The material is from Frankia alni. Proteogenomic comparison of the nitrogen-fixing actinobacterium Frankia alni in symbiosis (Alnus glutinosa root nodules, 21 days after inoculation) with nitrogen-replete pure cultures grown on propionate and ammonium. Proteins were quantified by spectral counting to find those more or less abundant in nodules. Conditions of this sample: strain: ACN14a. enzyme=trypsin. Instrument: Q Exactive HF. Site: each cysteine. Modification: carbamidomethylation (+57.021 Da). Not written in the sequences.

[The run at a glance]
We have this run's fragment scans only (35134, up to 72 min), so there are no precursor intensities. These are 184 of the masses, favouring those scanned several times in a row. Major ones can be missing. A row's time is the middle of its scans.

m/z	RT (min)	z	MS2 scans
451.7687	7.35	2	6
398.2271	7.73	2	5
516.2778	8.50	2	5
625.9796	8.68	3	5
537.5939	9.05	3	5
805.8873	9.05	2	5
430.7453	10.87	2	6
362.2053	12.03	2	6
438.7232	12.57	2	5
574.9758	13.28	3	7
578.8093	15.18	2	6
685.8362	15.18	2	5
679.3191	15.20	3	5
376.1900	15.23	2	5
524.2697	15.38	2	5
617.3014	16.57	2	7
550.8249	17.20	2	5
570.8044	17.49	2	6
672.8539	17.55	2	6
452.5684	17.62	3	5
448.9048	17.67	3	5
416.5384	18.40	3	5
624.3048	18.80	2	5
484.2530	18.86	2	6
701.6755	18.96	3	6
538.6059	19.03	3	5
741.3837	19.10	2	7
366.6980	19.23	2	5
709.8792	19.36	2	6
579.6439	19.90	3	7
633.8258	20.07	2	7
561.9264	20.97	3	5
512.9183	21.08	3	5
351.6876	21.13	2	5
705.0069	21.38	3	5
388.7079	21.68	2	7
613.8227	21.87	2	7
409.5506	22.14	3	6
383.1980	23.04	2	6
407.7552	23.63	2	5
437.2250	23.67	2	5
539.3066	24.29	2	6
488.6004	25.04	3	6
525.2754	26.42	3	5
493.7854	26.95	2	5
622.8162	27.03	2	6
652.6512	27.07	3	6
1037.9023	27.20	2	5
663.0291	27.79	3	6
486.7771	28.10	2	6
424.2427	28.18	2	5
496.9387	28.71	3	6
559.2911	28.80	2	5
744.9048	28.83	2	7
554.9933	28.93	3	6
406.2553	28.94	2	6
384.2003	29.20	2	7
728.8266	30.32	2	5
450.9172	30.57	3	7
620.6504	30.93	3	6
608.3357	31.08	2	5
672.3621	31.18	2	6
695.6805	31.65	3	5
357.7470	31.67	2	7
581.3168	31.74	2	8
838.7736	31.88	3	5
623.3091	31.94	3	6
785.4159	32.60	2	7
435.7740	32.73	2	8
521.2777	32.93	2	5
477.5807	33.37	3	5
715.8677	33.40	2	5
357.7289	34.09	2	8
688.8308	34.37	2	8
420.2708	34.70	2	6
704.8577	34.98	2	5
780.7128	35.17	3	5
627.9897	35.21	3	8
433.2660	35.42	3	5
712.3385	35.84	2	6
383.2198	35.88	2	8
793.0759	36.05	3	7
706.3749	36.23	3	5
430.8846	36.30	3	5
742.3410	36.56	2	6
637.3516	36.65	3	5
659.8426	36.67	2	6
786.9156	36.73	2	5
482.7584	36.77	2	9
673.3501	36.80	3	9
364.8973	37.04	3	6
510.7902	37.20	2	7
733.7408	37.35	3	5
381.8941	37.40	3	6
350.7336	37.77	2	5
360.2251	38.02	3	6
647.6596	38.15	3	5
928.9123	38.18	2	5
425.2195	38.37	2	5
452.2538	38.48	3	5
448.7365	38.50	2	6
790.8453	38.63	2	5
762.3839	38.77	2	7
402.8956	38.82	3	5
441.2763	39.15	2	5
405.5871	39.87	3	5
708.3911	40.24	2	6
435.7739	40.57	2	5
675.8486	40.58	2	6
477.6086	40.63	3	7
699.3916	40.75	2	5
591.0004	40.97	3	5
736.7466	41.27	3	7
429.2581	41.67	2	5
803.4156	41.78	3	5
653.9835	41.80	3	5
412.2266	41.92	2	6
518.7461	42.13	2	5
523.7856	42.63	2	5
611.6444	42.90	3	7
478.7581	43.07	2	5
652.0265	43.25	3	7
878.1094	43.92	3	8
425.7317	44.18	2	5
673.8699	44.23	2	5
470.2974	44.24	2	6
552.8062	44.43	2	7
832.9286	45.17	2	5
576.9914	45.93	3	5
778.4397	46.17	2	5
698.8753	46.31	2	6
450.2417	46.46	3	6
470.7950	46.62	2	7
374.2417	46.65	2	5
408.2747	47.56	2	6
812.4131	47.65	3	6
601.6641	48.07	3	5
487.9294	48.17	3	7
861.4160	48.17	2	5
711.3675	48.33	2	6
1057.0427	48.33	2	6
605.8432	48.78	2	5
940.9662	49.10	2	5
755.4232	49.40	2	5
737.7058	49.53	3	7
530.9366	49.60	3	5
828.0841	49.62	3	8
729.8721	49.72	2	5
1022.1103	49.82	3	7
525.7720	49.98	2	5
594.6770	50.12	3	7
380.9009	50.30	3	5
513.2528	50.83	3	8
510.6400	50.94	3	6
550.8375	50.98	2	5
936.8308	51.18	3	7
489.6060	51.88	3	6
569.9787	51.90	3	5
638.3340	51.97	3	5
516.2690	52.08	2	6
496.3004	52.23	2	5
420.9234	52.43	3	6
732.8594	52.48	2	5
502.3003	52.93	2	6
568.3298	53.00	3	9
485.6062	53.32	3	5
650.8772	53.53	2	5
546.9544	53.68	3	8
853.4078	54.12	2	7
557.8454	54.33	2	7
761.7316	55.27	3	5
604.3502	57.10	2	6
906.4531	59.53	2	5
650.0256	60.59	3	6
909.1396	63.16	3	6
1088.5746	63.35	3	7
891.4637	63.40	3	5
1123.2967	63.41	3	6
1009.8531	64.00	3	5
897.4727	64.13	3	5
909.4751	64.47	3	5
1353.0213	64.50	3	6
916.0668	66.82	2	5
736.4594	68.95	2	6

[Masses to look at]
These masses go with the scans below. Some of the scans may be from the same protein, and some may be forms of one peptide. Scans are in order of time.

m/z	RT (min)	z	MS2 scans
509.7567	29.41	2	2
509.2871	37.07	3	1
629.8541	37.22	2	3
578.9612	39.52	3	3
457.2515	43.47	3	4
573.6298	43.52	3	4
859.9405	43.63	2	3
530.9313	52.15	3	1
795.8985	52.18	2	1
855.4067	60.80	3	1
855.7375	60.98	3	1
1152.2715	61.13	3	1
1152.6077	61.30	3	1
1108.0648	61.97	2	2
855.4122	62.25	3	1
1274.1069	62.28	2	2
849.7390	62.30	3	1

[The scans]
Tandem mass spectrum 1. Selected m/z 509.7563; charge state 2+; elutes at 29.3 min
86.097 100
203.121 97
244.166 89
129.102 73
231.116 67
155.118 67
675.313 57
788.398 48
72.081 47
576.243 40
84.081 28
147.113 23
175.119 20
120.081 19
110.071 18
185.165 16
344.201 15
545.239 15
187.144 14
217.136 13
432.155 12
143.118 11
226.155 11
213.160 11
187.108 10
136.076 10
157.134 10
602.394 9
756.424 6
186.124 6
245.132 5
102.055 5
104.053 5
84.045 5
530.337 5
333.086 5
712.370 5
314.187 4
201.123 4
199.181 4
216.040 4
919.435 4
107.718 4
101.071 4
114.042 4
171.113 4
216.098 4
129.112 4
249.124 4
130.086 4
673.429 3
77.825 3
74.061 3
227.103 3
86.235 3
Marked peaks: y1 +K at 147.113, y2 +P at 244.166, y5 +GCD at 576.243, y6 +V at 675.313, y7 +I at 788.398, y8 +M at 919.435, b2 +VM at 231.116, b3 +I at 344.201, y1-H2O at 129.102, y1-NH3 at 130.086, y2-H2O at 226.155, a2 at 203.121, internal IV-CO at 185.165, internal IV at 213.160, internal MI-CO at 217.136, internal MI at 245.132, internal GCD at 333.086, internal VGCD at 432.155, imm. V at 72.081, imm. K-NH3 at 84.081, imm. L/I at 86.097, imm. M at 104.053
Candidate peptides:
#1 VMIVGCDPK (firm, 99%)

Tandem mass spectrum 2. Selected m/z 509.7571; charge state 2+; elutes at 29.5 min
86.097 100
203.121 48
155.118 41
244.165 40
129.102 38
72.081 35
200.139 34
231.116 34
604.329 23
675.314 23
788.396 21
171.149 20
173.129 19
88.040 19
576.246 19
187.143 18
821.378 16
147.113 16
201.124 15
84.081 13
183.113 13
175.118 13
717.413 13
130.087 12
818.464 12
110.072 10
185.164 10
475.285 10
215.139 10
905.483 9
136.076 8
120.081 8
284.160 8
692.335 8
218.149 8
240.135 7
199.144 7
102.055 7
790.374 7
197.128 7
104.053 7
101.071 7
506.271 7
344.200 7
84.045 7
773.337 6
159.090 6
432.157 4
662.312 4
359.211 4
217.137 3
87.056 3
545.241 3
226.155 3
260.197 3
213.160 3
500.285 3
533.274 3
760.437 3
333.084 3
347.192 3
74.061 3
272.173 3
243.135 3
The same precursor as scan 1 and at about the same time. The peaks in common include that scan's b2, b3, y1, y2, y5, y6 and y7.
Marked peaks: y1 +K at 147.113, y2 +P at 244.165, y5 +GCD at 576.246, y6 +V at 675.314, y7 +I at 788.396, b2 +VM at 231.116, b3 +I at 344.200, b5 +VG at 500.285, y1-H2O at 129.102, y1-NH3 at 130.087, y2-H2O at 226.155, a2 at 203.121, internal IV-CO at 185.164, internal IV at 213.160, internal GCD at 333.084, internal VGCD at 432.157, imm. V at 72.081, imm. K-NH3 at 84.081, imm. L/I at 86.097, imm. D at 88.040, imm. M at 104.053
Candidate peptides:
#1 VMIVGCDPK (firm, 99%)

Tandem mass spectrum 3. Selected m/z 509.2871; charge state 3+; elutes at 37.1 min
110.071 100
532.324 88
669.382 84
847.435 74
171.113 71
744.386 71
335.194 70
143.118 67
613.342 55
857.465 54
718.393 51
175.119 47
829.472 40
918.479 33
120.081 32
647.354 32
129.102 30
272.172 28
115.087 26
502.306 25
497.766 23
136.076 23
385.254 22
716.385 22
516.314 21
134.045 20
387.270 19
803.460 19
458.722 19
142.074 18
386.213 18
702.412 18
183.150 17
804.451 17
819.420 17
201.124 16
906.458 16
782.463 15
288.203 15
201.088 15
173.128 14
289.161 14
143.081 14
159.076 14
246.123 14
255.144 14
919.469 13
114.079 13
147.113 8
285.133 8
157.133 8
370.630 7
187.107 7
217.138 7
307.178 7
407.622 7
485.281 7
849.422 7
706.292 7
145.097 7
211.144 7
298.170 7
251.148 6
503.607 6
Marked peaks: y1 +R at 175.119, y2 +P at 272.172, y3 +I at 385.254, y4 +F at 532.324, y5 +H at 669.382, y5^2 at 335.194, y6 +I at 782.463, b4 at 485.281, b5 +Q at 613.342, b5^2 at 307.178, b6 +M at 744.386, b7 +I at 857.465, b8^2 +H at 497.766, y2-NH3 at 255.144, b5-H2O^2 at 298.170, a6 at 716.385, a7 at 829.472, p-NH3^3 at 503.607, internal IP-CO at 183.150, internal IP at 211.144, internal IH at 251.148, internal HF at 285.133, imm. H at 110.071, imm. F at 120.081
Candidate peptides:
#1 RLNTQMIHFIPR (firm, 99%)

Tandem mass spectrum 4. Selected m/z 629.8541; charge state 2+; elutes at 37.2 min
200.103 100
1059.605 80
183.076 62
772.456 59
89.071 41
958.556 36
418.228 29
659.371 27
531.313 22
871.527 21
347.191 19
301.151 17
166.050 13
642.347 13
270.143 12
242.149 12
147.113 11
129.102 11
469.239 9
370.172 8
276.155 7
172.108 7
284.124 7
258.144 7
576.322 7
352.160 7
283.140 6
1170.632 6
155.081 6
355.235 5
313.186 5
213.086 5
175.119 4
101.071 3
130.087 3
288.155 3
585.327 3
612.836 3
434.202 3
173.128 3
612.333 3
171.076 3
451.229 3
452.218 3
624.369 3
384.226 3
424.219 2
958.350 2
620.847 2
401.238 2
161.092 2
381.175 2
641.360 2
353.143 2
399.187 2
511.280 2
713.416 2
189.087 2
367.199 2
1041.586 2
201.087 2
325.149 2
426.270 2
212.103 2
Marked peaks: y1 +K at 147.113, y2 +E at 276.155, y3 +A at 347.191, y4 +A at 418.228, y5 +L at 531.313, y6 +Q at 659.371, y7 +I at 772.456, y8 +V at 871.527, y9 +S at 958.556, y10 +T at 1059.605, b2 +AQ at 200.103, b3 +T at 301.151, y1-H2O at 129.102, y1-NH3 at 130.087, y2-H2O at 258.144, y6-H2O at 641.360, y6-NH3 at 642.347, y10-H2O at 1041.586, y11-NH3 at 1170.632, y11-H2O^2 at 585.327, b2-NH3 at 183.076, b3-H2O at 283.140, b3-NH3 at 284.124, b4-H2O at 370.172, b5-H2O at 469.239, a2 at 172.108, p-H2O^2 at 620.847, internal TS-CO at 161.092, internal TS-H2O at 171.076, internal TS at 189.087, internal AE at 201.087, internal IQ at 242.149, internal TSV-H2O at 270.143, internal TSV at 288.155, internal QLA at 313.186, internal IQL at 355.235, internal QLAA at 384.226, internal TSVI at 401.238, internal IQLA at 426.270, imm. Q at 101.071
Candidate peptides:
#1 AQTSVIQLAAEK (firm, 99%)

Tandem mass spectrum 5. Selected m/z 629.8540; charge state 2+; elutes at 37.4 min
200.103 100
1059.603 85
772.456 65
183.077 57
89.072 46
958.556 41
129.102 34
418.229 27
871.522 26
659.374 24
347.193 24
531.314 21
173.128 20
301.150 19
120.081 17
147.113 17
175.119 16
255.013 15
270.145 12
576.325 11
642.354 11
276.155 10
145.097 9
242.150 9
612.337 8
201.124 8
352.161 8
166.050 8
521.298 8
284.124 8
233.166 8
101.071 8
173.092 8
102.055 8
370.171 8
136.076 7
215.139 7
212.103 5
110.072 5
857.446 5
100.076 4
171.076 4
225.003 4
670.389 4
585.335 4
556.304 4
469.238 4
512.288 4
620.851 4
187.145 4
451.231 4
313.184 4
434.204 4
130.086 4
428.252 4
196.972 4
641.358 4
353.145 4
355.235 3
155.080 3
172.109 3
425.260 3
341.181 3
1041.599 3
The same precursor as scan 4 and at about the same time. Shared peaks include scan 4's y3, y4, y5, y6, y7, y8, y9 and y10.
Marked peaks: y1 +K at 147.113, y2 +E at 276.155, y3 +A at 347.193, y4 +A at 418.229, y5 +L at 531.314, y6 +Q at 659.374, y7 +I at 772.456, y8 +V at 871.522, y9 +S at 958.556, y10 +T at 1059.603, b2 +AQ at 200.103, b3 +T at 301.150, y1-H2O at 129.102, y1-NH3 at 130.086, y6-H2O at 641.358, y10-H2O at 1041.599, y10-H2O^2 at 521.298, y11-H2O^2 at 585.335, b2-NH3 at 183.077, b3-NH3 at 284.124, b4-H2O at 370.171, b5-H2O at 469.238, a2 at 172.109, p-H2O^2 at 620.851, internal IQ at 242.150, internal IQL at 355.235, internal SVIQ at 428.252, imm. Q at 101.071, imm. E at 102.055
Candidate peptides:
#1 AQTSVIQLAAEK (firm, 99%)

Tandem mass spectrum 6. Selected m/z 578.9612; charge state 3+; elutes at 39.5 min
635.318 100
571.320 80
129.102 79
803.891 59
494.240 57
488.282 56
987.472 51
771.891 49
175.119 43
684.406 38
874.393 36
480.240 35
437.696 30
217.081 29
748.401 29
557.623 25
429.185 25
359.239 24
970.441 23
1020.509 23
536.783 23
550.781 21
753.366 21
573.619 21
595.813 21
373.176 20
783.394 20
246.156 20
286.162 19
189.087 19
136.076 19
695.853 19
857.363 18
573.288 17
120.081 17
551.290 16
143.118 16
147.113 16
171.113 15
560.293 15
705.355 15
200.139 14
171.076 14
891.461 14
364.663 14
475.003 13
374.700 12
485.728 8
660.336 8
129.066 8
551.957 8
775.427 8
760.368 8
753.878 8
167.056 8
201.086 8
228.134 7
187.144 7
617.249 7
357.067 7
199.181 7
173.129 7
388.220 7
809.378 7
Marked peaks: y1 +R at 175.119, y2 +A at 246.156, y3 +L at 359.239, y4 +E at 488.282, y5 +M[Oxidation] at 635.318, y6 +I at 748.401, y6^2 at 374.700, y11^2 at 695.853, y12^2 +D at 753.366, y13^2 +T at 803.891, b6^2 at 373.176, b7 +E at 874.393, b7^2 at 437.696, b8 +L at 987.472, b8^2 at 494.240, b9^2 +I at 550.781, y5-CH4SO at 571.320, y6-CH4SO at 684.406, y13-CH4SO^2 at 771.891, b6-NH3^2 at 364.663, b7-NH3 at 857.363, b7-NH3^2 at 429.185, b8-NH3 at 970.441, b8-NH3^2 at 485.728, p-NH3^3 at 573.288, internal TD-CO at 189.087, internal TD at 217.081, p-NH3^3 iso1 at 573.619
Candidate peptides:
#1 KTDREDELIM[Oxidation]ELAR (firm, 99%)

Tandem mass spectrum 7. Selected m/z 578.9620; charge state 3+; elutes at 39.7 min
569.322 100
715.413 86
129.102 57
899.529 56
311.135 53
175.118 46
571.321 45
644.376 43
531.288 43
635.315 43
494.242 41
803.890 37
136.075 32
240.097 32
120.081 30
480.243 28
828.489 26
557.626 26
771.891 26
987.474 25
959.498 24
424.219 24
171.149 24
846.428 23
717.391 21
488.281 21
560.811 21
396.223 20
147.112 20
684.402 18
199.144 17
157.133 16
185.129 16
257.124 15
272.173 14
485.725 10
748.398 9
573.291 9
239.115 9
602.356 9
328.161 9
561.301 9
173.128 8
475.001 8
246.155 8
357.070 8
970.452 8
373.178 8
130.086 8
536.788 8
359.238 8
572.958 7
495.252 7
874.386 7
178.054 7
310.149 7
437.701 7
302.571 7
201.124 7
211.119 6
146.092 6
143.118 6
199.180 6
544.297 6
Same precursor as scan 6 and at about the same time. Recurring here: scan 6's b8^2, y1, y2, y3, y4, y5, y6 and y13^2.
Marked peaks: y1 +R at 175.118, y2 +A at 246.155, y3 +L at 359.238, y4 +E at 488.281, y5 +M[Oxidation] at 635.315, y6 +I at 748.398, y13^2 at 803.890, b6^2 at 373.178, b7 +E at 874.386, b7^2 at 437.701, b8 +L at 987.474, b8^2 at 494.242, y5-CH4SO at 571.321, y6-CH4SO at 684.402, y13-CH4SO^2 at 771.891, b8-NH3 at 970.452, b8-NH3^2 at 485.725, p-CH4SO^3 at 557.626, p-H2O^3 at 572.958, p-NH3^3 at 573.291
Candidate peptides:
#1 KTDREDELIM[Oxidation]ELAR (firm, 99%)

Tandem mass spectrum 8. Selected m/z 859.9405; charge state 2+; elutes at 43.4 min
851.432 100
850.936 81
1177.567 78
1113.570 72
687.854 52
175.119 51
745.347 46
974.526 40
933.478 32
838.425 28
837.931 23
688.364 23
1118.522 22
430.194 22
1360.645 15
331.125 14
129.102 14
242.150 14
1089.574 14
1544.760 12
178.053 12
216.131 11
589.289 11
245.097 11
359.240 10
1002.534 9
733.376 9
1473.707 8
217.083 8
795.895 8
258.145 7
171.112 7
Compared with scan 6, the neutral mass is about 16.00 Da lighter. Recurring here: that scan's y1 and y3. Moved by the same mass, divided by the ion's charge: that scan's y11^2 to 687.854, y13^2 to 795.895.
Marked peaks: y1 +R at 175.119, y3 +LA at 359.240, y8 at 974.526, y9 +D at 1089.574, y11^2 +RE at 687.854, y13^2 +TD at 795.895, b6 at 745.347, b11 at 1360.645, b12 +L at 1473.707, b13 +A at 1544.760, p-H2O^2 at 850.936, p-NH3^2 at 851.432, internal TD at 217.083
Candidate peptides:
#1 KTDREDELIMELAR (firm, 99%)

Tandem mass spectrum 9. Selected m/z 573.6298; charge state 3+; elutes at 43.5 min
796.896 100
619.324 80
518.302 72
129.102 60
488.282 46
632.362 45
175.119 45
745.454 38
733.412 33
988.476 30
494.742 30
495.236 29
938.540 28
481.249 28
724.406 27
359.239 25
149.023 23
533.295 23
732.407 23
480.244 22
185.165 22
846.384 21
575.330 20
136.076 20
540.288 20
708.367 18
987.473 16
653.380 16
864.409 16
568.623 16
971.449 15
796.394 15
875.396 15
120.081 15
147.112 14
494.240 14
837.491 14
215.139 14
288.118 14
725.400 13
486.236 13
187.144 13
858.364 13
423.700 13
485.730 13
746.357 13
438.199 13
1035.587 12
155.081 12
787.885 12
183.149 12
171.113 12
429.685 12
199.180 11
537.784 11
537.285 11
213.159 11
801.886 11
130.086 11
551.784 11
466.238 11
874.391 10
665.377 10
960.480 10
Compared with scan 6, the neutral mass is about 15.99 Da lighter. Shared peaks include that scan's b7, b8, b8^2, y1, y3 and y4. Shifted by that mass: that scan's y5 to 619.324, y6 to 732.407.
Marked peaks: y1 +R at 175.119, y3 +LA at 359.239, y4 +E at 488.282, y5 +M at 619.324, y6 +I at 732.407, b7 at 874.391, b8 +L at 987.473, b8^2 at 494.240, b8-NH3^2 at 485.730, b8-NH3^2 iso1 at 486.236
Candidate peptides:
#1 KTDREDELIMELAR (good, 90%)

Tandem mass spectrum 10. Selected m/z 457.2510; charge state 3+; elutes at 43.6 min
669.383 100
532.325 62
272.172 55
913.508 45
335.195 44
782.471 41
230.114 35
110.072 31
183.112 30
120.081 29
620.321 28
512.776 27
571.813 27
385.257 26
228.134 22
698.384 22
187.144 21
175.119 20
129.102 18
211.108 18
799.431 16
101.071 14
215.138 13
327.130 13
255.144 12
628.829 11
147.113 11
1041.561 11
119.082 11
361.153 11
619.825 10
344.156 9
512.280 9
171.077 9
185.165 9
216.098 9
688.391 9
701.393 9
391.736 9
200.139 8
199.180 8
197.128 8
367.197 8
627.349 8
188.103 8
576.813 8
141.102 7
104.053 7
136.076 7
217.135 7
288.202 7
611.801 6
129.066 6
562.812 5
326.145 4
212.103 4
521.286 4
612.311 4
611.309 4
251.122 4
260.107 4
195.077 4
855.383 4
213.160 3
Against scan 3, the neutral mass is about 156.11 Da lighter. The peaks in common include that scan's y1, y2, y3, y4, y5, y5^2 and y6.
Marked peaks: y1 +R at 175.119, y2 +P at 272.172, y3 +I at 385.257, y4 +F at 532.325, y5 +H at 669.383, y5^2 at 335.195, y6 +I at 782.471, y6^2 at 391.736, y7 +M at 913.508, y8 +Q at 1041.561, y8^2 at 521.286, y9^2 +T at 571.813, y10^2 +N at 628.829, b2 +LN at 228.134, y2-NH3 at 255.144, y8-NH3^2 at 512.776, y9-H2O^2 at 562.812, y10-H2O^2 at 619.825, y10-NH3^2 at 620.321, b2-NH3 at 211.108, a2 at 200.139, internal NT-CO at 188.103, internal TQ-H2O at 212.103, internal NT at 216.098, internal TQ at 230.114, internal QM at 260.107, internal NTQ-H2O at 326.145, internal NTQ at 344.156, internal TQM at 361.153, imm. Q at 101.071, imm. M at 104.053, imm. H at 110.072, imm. F at 120.081
Candidate peptides:
#1 LNTQMIHFIPR (firm, 99%)

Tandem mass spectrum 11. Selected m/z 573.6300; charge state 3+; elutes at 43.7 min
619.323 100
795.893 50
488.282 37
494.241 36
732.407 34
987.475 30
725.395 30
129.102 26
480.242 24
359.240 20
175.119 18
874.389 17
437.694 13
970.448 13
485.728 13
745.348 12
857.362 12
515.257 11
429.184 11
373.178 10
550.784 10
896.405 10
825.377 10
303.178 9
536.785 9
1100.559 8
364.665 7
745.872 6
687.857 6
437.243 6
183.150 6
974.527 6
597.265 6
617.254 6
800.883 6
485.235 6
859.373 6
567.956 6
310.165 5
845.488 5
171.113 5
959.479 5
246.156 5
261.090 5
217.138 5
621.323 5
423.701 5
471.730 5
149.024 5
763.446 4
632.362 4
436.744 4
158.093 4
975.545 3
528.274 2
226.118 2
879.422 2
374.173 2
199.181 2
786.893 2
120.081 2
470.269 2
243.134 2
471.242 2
The same precursor as scan 9 and at about the same time. Recurring here: that scan's b7, b8, b8^2, y1, y3, y4, y5 and y6.
Marked peaks: y1 +R at 175.119, y2 +A at 246.156, y3 +L at 359.240, y4 +E at 488.282, y5 +M at 619.323, y5^2 at 310.165, y6 +I at 732.407, y7 +L at 845.488, y8 +E at 974.527, y11^2 +RED at 687.857, y13^2 +TD at 795.893, b6 at 745.348, b6^2 at 373.178, b7 +E at 874.389, b7^2 at 437.694, b8 +L at 987.475, b8^2 at 494.241, b9 +I at 1100.559, b9^2 at 550.784, y1-NH3 at 158.093, y4-H2O at 470.269, y13-H2O^2 at 786.893, b6-NH3^2 at 364.665, b7-NH3 at 857.362, b7-NH3^2 at 429.184, b8-NH3 at 970.448, b8-H2O^2 at 485.235, b8-NH3^2 at 485.728, a8 at 959.479, p-NH3^3 at 567.956, internal EL at 243.134, internal ME at 261.090, internal IME at 374.173, internal DELI at 471.242
Candidate peptides:
#1 KTDREDELIMELAR (firm, 99%)

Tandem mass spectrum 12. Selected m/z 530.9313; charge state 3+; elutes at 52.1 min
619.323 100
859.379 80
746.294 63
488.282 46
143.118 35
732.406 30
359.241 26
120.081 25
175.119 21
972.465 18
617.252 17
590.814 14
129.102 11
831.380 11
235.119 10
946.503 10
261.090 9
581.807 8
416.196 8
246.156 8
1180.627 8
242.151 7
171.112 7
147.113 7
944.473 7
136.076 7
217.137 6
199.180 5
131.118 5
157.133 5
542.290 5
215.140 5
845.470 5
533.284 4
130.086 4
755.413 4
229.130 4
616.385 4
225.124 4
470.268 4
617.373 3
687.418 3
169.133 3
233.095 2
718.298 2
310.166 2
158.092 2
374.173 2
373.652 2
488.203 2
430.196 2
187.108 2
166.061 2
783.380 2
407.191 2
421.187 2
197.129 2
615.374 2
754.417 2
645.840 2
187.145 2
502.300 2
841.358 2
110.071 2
Compared with scan 8, the neutral mass is about 128.09 Da lighter. Shared peaks include scan 8's y1 and y3. Moved by the same mass: scan 8's b6 to 617.252 (b5 here).
Marked peaks: y1 +R at 175.119, y2 +A at 246.156, y3 +L at 359.241, y4 +E at 488.282, y5 +M at 619.323, y5^2 at 310.166, y6 +I at 732.406, b5 at 617.252, b6 +E at 746.294, b6^2 at 373.652, b7 +L at 859.379, b7^2 at 430.196, b8 +I at 972.465, y1-NH3 at 158.092, y2-NH3 at 229.130, y4-H2O at 470.268, b7-H2O^2 at 421.187, a6 at 718.298, a7 at 831.380, a8 at 944.473, internal ME-CO at 233.095, internal ME at 261.090, internal IME at 374.173
Candidate peptides:
#1 TDREDELIMELAR (firm, 99%)

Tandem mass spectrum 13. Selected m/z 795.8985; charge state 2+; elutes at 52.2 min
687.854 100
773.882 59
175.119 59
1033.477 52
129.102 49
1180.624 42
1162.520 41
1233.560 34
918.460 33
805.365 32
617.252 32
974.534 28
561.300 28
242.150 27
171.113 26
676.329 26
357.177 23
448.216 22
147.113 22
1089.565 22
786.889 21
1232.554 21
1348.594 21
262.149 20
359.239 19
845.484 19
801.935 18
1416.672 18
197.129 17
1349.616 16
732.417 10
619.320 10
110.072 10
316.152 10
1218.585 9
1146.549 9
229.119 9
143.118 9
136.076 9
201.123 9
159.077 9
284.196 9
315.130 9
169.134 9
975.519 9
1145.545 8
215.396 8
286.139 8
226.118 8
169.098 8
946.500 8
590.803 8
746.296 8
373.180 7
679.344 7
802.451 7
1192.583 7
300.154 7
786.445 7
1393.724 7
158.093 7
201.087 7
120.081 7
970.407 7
The same neutral mass as scan 12, in a different charge state and at about the same time. The peaks in common include that scan's b5, b6, y1, y3, y5 and y6.
Marked peaks: y1 +R at 175.119, y3 +LA at 359.239, y5 +ME at 619.320, y6 +I at 732.417, y7 +L at 845.484, y8 +E at 974.534, y9 +D at 1089.565, y10 +E at 1218.585, y11^2 +R at 687.854, b3 +TDR at 373.180, b5 +ED at 617.252, b6 +E at 746.296, b10 at 1232.554, b12 +LA at 1416.672, y1-NH3 at 158.093, y11-NH3^2 at 679.344, p-H2O^2 at 786.889
Candidate peptides:
#1 TDREDELIMELAR (good, 90%)

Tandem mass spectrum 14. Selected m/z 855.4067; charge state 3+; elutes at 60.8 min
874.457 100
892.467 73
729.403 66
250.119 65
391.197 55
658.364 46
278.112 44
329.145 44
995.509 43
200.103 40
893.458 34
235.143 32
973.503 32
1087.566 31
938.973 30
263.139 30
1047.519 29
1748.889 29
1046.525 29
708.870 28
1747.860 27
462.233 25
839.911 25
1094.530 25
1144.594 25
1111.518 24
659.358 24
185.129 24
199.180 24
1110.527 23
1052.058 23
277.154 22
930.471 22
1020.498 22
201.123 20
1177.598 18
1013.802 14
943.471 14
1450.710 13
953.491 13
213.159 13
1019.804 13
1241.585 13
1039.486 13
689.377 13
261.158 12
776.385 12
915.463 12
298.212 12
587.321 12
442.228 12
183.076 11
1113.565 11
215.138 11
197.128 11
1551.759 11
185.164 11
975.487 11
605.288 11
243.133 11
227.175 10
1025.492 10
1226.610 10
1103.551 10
Marked peaks: y5 at 587.321, y6 +A at 658.364, y7 +A at 729.403, y8 +Y at 892.467, y9 +M[Oxidation] at 1039.486, y10 +A at 1110.527, y11 +M at 1241.585, b2 +AQ at 200.103, b3 +E at 329.145, b4 +I at 442.228, b5 +Y at 605.288, b2-NH3 at 183.076
Candidate peptides:
#1 AQEIYIVTSGEMMAM[Oxidation]YAANNIAR as its M+1 isotope (good, 95%)

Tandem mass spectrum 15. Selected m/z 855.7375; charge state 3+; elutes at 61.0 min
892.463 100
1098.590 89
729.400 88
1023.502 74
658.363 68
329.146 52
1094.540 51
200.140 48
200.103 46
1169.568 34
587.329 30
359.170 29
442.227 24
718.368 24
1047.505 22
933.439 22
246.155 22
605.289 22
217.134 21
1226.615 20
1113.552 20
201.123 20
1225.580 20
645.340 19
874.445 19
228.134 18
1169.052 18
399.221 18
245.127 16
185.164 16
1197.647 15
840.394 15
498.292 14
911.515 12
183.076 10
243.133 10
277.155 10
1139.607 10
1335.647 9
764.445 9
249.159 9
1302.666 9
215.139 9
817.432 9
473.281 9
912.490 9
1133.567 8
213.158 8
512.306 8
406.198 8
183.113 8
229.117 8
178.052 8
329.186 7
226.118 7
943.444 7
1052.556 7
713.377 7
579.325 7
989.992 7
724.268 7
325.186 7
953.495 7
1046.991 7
Marked peaks: y2 +AR at 246.155, y4 +NI at 473.281, y5 +N at 587.329, y6 +A at 658.363, y7 +A at 729.400, y8 +Y at 892.463, y9 +M at 1023.502, y10 +A at 1094.540, y11 +M at 1225.580, b2 +AQ at 200.103, b3 +E at 329.146, b4 +I at 442.227, b5 +Y at 605.289, b6 +I at 718.368, b7 +V at 817.432, b2-NH3 at 183.076, internal VT-H2O at 183.113, internal IV-CO at 185.164, internal NI-CO at 200.140, internal VT at 201.123, internal IV at 213.158, internal EI-CO at 215.139, internal NI at 228.134, internal EI at 243.133, internal IY-CO at 249.159, internal IY at 277.155, internal EIY at 406.198
Candidate peptides:
#1 AQEIYIVTSGEM[Oxidation]MAMYAANNIAR as its M+2 isotope (good, 95%)

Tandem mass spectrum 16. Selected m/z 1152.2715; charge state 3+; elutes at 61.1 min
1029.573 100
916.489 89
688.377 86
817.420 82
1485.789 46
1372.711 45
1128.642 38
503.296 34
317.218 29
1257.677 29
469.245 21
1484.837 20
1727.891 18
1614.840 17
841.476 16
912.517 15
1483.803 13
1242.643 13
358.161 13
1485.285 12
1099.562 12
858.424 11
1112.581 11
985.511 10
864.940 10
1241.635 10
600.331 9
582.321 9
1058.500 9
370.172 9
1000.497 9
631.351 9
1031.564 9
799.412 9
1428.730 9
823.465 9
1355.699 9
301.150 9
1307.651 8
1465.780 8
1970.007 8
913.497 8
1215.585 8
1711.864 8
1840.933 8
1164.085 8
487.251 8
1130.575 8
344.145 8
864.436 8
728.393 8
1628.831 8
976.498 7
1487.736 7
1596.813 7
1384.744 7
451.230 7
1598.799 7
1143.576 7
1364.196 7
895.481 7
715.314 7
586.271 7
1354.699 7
Marked peaks: y3 +GIK at 317.218, y4 +W at 503.296, y5 +Q at 631.351, y6 +G at 688.377, y7 +E at 817.420, y8 +V at 916.489, y9 +L at 1029.573, y10 +V at 1128.642, y11 +E at 1257.677, y12 +D at 1372.711, y13 +L at 1485.789, y14 +E at 1614.840, y24^2 at 1307.651, y25^2 +L at 1364.196, b3 +AQT at 301.150, b5 +SV at 487.251, b6 +I at 600.331, b7 +Q at 728.393, b8 +L at 841.476, b9 +A at 912.517, b11 +AE at 1112.581, b14 +KGS at 1384.744, b15 +V at 1483.803, b17 +ED at 1727.891, b17^2 at 864.436, b19 +LE at 1970.007, b19^2 at 985.511, b21^2 +LD at 1099.562, b22^2 +E at 1164.085, y7-H2O at 799.412, y12-H2O at 1354.699, y12-NH3 at 1355.699, y14-H2O at 1596.813, b4-H2O at 370.172, b5-H2O at 469.245, b6-H2O at 582.321, b8-H2O at 823.465, b9-NH3 at 895.481, b15-H2O at 1465.780, b19-H2O^2 at 976.498, internal VED at 344.145, internal EDL at 358.161, b17^2 iso1 at 864.940
Candidate peptides:
#1 AQTSVIQLAAEKGSVEDLELDEVLVEGQWGIK (firm, 99%)

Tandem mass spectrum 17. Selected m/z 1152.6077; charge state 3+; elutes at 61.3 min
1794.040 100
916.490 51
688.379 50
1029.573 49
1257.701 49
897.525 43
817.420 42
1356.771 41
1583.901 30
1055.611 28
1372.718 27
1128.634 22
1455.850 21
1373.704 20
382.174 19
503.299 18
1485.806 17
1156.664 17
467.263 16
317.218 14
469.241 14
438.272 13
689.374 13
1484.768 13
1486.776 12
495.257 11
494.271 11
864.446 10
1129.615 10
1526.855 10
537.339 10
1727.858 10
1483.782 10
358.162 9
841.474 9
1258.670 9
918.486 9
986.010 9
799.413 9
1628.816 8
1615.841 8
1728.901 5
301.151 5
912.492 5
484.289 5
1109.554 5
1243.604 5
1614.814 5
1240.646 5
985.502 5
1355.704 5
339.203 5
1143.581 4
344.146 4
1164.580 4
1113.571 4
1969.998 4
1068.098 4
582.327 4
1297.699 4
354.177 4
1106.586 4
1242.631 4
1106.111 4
Marked peaks: y3 +GIK at 317.218, y4 +W at 503.299, y6 +GQ at 688.379, y7 +E at 817.420, y8 +V at 916.490, y9 +L at 1029.573, y10 +V at 1128.634, y11 +E at 1257.701, y12 +D at 1372.718, y13 +L at 1485.806, y14 +E at 1614.814, y27^2 at 1484.768, b3 +AQT at 301.151, b8 at 841.474, b13 at 1297.699, b17 at 1727.858, b17^2 at 864.446, b19 +LE at 1969.998, b19^2 at 985.502, y7-H2O at 799.413, y11-NH3 at 1240.646, y12-NH3 at 1355.704, b5-H2O at 469.241, b6-H2O at 582.327, internal VED at 344.146, internal EDL at 358.162, b19^2 iso1 at 986.010
Candidate peptides:
#1 AQTSVIQLAAEKGSVEDLELDEVLVEGQWGIK as its M+1 isotope (firm, 99%)

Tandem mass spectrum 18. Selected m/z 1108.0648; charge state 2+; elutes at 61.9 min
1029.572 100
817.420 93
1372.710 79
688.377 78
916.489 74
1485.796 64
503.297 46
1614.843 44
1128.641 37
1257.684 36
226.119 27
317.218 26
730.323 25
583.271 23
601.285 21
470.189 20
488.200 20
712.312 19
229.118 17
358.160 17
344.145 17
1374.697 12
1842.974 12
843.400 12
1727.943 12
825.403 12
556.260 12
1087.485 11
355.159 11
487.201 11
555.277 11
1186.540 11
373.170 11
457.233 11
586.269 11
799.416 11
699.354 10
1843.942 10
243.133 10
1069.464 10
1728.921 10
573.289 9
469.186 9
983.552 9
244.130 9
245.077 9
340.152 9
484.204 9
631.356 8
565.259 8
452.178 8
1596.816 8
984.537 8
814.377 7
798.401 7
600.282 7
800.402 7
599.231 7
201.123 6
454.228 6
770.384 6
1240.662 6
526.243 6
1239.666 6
Compared with scan 16, the neutral mass is about 1239.68 Da lighter. The peaks in common include that scan's y7, y8, y9, y10, y11, y12, y13 and y14. Moved by the same mass: that scan's b15 to 244.130 (b3 here), b19 to 730.323 (b7 here).
Marked peaks: y3 +GIK at 317.218, y4 +W at 503.297, y5 +Q at 631.356, y6 +G at 688.377, y7 +E at 817.420, y8 +V at 916.489, y9 +L at 1029.572, y10 +V at 1128.641, y11 +E at 1257.684, y12 +D at 1372.710, y13 +L at 1485.796, y14 +E at 1614.843, b3 +GSV at 244.130, b4 +E at 373.170, b5 +D at 488.200, b6 +L at 601.285, b7 +E at 730.323, b8 +L at 843.400, b10 +DE at 1087.485, b11 +V at 1186.540, y7-H2O at 799.416, y7-NH3 at 800.402, y11-H2O at 1239.666, y11-NH3 at 1240.662, y14-H2O at 1596.816, b3-H2O at 226.119, b4-H2O at 355.159, b5-H2O at 470.189, b6-H2O at 583.271, b7-H2O at 712.312, b8-H2O at 825.403, b10-H2O at 1069.464, a6 at 573.289, internal VE-CO at 201.123, internal VE at 229.118, internal LE at 243.133, internal ED at 245.077, internal EDL-H2O at 340.152, internal VED at 344.145, internal EDL at 358.160, internal EDLE at 487.201
Candidate peptides:
#1 GSVEDLELDEVLVEGQWGIK (firm, 99%)

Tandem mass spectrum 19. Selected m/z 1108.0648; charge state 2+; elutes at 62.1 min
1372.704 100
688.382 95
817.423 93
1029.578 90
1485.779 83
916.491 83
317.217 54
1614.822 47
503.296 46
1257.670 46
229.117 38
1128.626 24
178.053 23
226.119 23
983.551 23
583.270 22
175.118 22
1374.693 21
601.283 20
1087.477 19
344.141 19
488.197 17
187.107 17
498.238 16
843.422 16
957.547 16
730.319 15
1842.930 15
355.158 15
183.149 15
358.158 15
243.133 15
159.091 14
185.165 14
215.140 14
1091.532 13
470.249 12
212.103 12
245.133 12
Same precursor as scan 18 and at about the same time. The peaks in common include that scan's y7, y8, y9, y10, y11, y12, y13 and y14.
Marked peaks: y3 +GIK at 317.217, y4 +W at 503.296, y6 +GQ at 688.382, y7 +E at 817.423, y8 +V at 916.491, y9 +L at 1029.578, y10 +V at 1128.626, y11 +E at 1257.670, y12 +D at 1372.704, y13 +L at 1485.779, y14 +E at 1614.822, y16 +DL at 1842.930, b5 at 488.197, b6 +L at 601.283, b7 +E at 730.319, b8 +L at 843.422, b10 +DE at 1087.477, b3-H2O at 226.119, b4-H2O at 355.158, b6-H2O at 583.270, internal SV at 187.107, internal LE-CO at 215.140, internal VE at 229.117, internal LE at 243.133, internal EDL at 358.158, imm. W at 159.091
Candidate peptides:
#1 GSVEDLELDEVLVEGQWGIK (firm, 99%)

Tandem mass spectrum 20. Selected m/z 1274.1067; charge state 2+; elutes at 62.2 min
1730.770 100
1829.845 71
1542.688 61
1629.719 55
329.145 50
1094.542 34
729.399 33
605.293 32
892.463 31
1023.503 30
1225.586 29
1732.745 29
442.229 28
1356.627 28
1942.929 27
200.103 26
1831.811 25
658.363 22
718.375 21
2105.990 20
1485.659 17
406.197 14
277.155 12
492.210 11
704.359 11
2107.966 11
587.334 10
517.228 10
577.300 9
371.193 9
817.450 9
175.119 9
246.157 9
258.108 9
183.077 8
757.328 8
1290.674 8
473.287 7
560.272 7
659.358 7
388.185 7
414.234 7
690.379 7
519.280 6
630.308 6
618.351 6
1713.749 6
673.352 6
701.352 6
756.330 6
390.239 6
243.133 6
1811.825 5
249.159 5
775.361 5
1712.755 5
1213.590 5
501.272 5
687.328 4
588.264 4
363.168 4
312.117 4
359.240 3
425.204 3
Marked peaks: y1 +R at 175.119, y2 +A at 246.157, y3 +I at 359.240, y4 +N at 473.287, y5 +N at 587.334, y6 +A at 658.363, y7 +A at 729.399, y8 +Y at 892.463, y9 +M at 1023.503, y10 +A at 1094.542, y11 +M at 1225.586, y12 +M at 1356.627, y13 +E at 1485.659, y14 +G at 1542.688, y15 +S at 1629.719, y16 +T at 1730.770, y17 +V at 1829.845, y18 +I at 1942.929, y19 +Y at 2105.990, b2 +AQ at 200.103, b3 +E at 329.145, b4 +I at 442.229, b5 +Y at 605.293, b6 +I at 718.375, b7 +V at 817.450, y16-H2O at 1712.755, y16-NH3 at 1713.749, y17-H2O at 1811.825, b2-NH3 at 183.077, b3-NH3 at 312.117, b4-NH3 at 425.204, b5-NH3 at 588.264, b6-NH3 at 701.352, a4 at 414.234, a5 at 577.300, a6 at 690.379, internal EI at 243.133, internal IY-CO at 249.159, internal QE at 258.108, internal IY at 277.155, internal QEI at 371.193, internal EIY-H2O at 388.185, internal IYI at 390.239, internal EIY at 406.197, internal EIYI at 519.280
Candidate peptides:
#1 AQEIYIVTSGEMMAMYAANNIAR (firm, 99%)

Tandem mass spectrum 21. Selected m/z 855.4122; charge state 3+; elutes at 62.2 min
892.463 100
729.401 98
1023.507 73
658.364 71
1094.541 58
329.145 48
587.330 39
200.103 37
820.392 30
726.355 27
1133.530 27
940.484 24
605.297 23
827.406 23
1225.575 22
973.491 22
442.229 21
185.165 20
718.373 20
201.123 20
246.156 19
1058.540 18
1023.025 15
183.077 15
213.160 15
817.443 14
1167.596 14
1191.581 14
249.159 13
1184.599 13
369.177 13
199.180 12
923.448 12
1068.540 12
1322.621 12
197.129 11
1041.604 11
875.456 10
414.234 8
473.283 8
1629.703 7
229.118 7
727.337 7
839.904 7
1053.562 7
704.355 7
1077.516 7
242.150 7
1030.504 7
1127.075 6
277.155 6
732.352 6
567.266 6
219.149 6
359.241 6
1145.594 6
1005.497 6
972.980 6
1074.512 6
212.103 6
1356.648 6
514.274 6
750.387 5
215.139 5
Marked peaks: y2 +AR at 246.156, y3 +I at 359.241, y4 +N at 473.283, y5 +N at 587.330, y6 +A at 658.364, y7 +A at 729.401, y8 +Y at 892.463, y9 +M at 1023.507, y10 +A at 1094.541, y11 +M at 1225.575, b2 +AQ at 200.103, b3 +E at 329.145, b4 +I at 442.229, b5 +Y at 605.297, b6 +I at 718.373, b7 +V at 817.443, b11 at 1191.581, y10-NH3 at 1077.516, b2-NH3 at 183.077, a4 at 414.234, internal IV-CO at 185.165, internal VT at 201.123, internal IV at 213.160, internal IY-CO at 249.159, internal IY at 277.155
Candidate peptides:
#1 AQEIYIVTSGEM[Oxidation]MAMYAANNIAR as its M+1 isotope (fair, 75%)
#2 AQEIYIVTSGEMM[Oxidation]AMYAANNIAR as its M+1 isotope (speculative, 20%)
Too few site-determining ions to place the modification firmly.

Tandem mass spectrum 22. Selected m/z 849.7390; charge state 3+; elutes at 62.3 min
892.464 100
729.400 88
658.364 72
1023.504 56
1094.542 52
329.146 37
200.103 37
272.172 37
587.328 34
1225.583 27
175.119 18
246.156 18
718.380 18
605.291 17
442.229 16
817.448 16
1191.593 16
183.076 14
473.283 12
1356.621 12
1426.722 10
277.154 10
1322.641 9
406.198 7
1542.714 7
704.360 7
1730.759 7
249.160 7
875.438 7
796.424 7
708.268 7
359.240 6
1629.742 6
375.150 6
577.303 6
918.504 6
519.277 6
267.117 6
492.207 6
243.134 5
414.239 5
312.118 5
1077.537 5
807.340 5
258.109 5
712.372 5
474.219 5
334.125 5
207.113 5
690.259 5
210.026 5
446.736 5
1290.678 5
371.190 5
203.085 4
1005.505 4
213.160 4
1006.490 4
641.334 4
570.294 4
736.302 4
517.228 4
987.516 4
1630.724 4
Same neutral mass as scan 20, in a different charge state and at about the same time. The peaks in common include scan 20's y6, y7, y8, y9, y10, y11, y12 and y16.
Marked peaks: y1 +R at 175.119, y2 +A at 246.156, y3 +I at 359.240, y4 +N at 473.283, y5 +N at 587.328, y6 +A at 658.364, y7 +A at 729.400, y8 +Y at 892.464, y8^2 at 446.736, y9 +M at 1023.504, y10 +A at 1094.542, y11 +M at 1225.583, y12 +M at 1356.621, y16 at 1730.759, b2 +AQ at 200.103, b3 +E at 329.146, b4 +I at 442.229, b5 +Y at 605.291, b6 +I at 718.380, b7 +V at 817.448, b11 at 1191.593, b12 +M at 1322.641, y5-NH3 at 570.294, y6-NH3 at 641.334, y7-NH3 at 712.372, y8-NH3 at 875.438, b2-NH3 at 183.076, b3-NH3 at 312.118, b9-H2O at 987.516, internal MA at 203.085, internal IV at 213.160, internal EI at 243.134, internal IY-CO at 249.160, internal QE at 258.109, internal IY at 277.154, internal MMA at 334.125, internal QEI at 371.190, internal TSGE at 375.150, internal EIY at 406.198, internal EIYI at 519.277
Candidate peptides:
#1 AQEIYIVTSGEMMAMYAANNIAR (firm, 99%)

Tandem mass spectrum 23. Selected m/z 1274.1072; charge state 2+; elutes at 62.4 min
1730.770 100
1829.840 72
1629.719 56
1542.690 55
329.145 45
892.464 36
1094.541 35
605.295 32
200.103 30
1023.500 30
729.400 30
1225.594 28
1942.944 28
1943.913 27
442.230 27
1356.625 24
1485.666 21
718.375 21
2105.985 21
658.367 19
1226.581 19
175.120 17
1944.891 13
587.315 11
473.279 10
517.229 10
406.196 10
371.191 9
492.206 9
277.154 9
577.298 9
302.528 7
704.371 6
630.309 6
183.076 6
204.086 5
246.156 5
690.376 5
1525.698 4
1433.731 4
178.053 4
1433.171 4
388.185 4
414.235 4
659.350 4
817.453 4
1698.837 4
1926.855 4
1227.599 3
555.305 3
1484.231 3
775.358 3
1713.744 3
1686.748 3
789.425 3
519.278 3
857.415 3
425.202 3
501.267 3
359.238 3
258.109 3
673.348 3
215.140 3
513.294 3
The same precursor as scan 20 and at about the same time. Recurring here: scan 20's y12, y13, y14, y15, y16, y17, y18 and y19.
Marked peaks: y1 +R at 175.120, y2 +A at 246.156, y3 +I at 359.238, y4 +N at 473.279, y6 +AN at 658.367, y7 +A at 729.400, y8 +Y at 892.464, y9 +M at 1023.500, y10 +A at 1094.541, y11 +M at 1225.594, y12 +M at 1356.625, y13 +E at 1485.666, y14 +G at 1542.690, y15 +S at 1629.719, y16 +T at 1730.770, y17 +V at 1829.840, y18 +I at 1942.944, y19 +Y at 2105.985, b2 +AQ at 200.103, b3 +E at 329.145, b4 +I at 442.230, b5 +Y at 605.295, b6 +I at 718.375, b7 +V at 817.453, y16-NH3 at 1713.744, b2-NH3 at 183.076, b4-NH3 at 425.202, a4 at 414.235, a5 at 577.298, internal QE at 258.109, internal IY at 277.154, internal QEI at 371.191, internal EIY-H2O at 388.185, internal EIY at 406.196, internal EIYI at 519.278
Candidate peptides:
#1 AQEIYIVTSGEMMAMYAANNIAR (firm, 99%)

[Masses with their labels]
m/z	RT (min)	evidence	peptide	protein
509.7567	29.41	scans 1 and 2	VMIVGCDPK	nifH
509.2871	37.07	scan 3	RLNTQMIHFIPR	nifH
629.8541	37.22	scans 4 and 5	AQTSVIQLAAEK	nifH
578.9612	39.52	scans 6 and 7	KTDREDELIM[Oxidation]ELAR	nifH
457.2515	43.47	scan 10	LNTQMIHFIPR	nifH
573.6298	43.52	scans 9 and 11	KTDREDELIMELAR	nifH
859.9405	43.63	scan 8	KTDREDELIMELAR	nifH
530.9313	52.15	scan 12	TDREDELIMELAR	nifH
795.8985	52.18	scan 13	TDREDELIMELAR	nifH
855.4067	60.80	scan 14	AQEIYIVTSGEMMAM[Oxidation]YAANNIAR as its M+1 isotope	nifH
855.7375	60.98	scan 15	AQEIYIVTSGEM[Oxidation]MAMYAANNIAR as its M+2 isotope	nifH
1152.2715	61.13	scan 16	AQTSVIQLAAEKGSVEDLELDEVLVEGQWGIK	nifH
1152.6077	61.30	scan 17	AQTSVIQLAAEKGSVEDLELDEVLVEGQWGIK as its M+1 isotope	nifH
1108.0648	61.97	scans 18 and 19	GSVEDLELDEVLVEGQWGIK	nifH
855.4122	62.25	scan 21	AQEIYIVTSGEM[Oxidation]MAMYAANNIAR as its M+1 isotope (site uncertain)	nifH
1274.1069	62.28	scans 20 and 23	AQEIYIVTSGEMMAMYAANNIAR	nifH
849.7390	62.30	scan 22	AQEIYIVTSGEMMAMYAANNIAR	nifH

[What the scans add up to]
- Scans 1, 2, 3, 4, 5, 6, 7, 8, 9, 10, 11, 12, 13, 14, 15, 16, 17, 18, 19, 20, 21, 22 and 23: 9 peptides of Nitrogenase iron protein (nifH, Q0RAV4). These scans cover residues 76-84, 96-127, 186-208 and 230-255 of its 331 residues.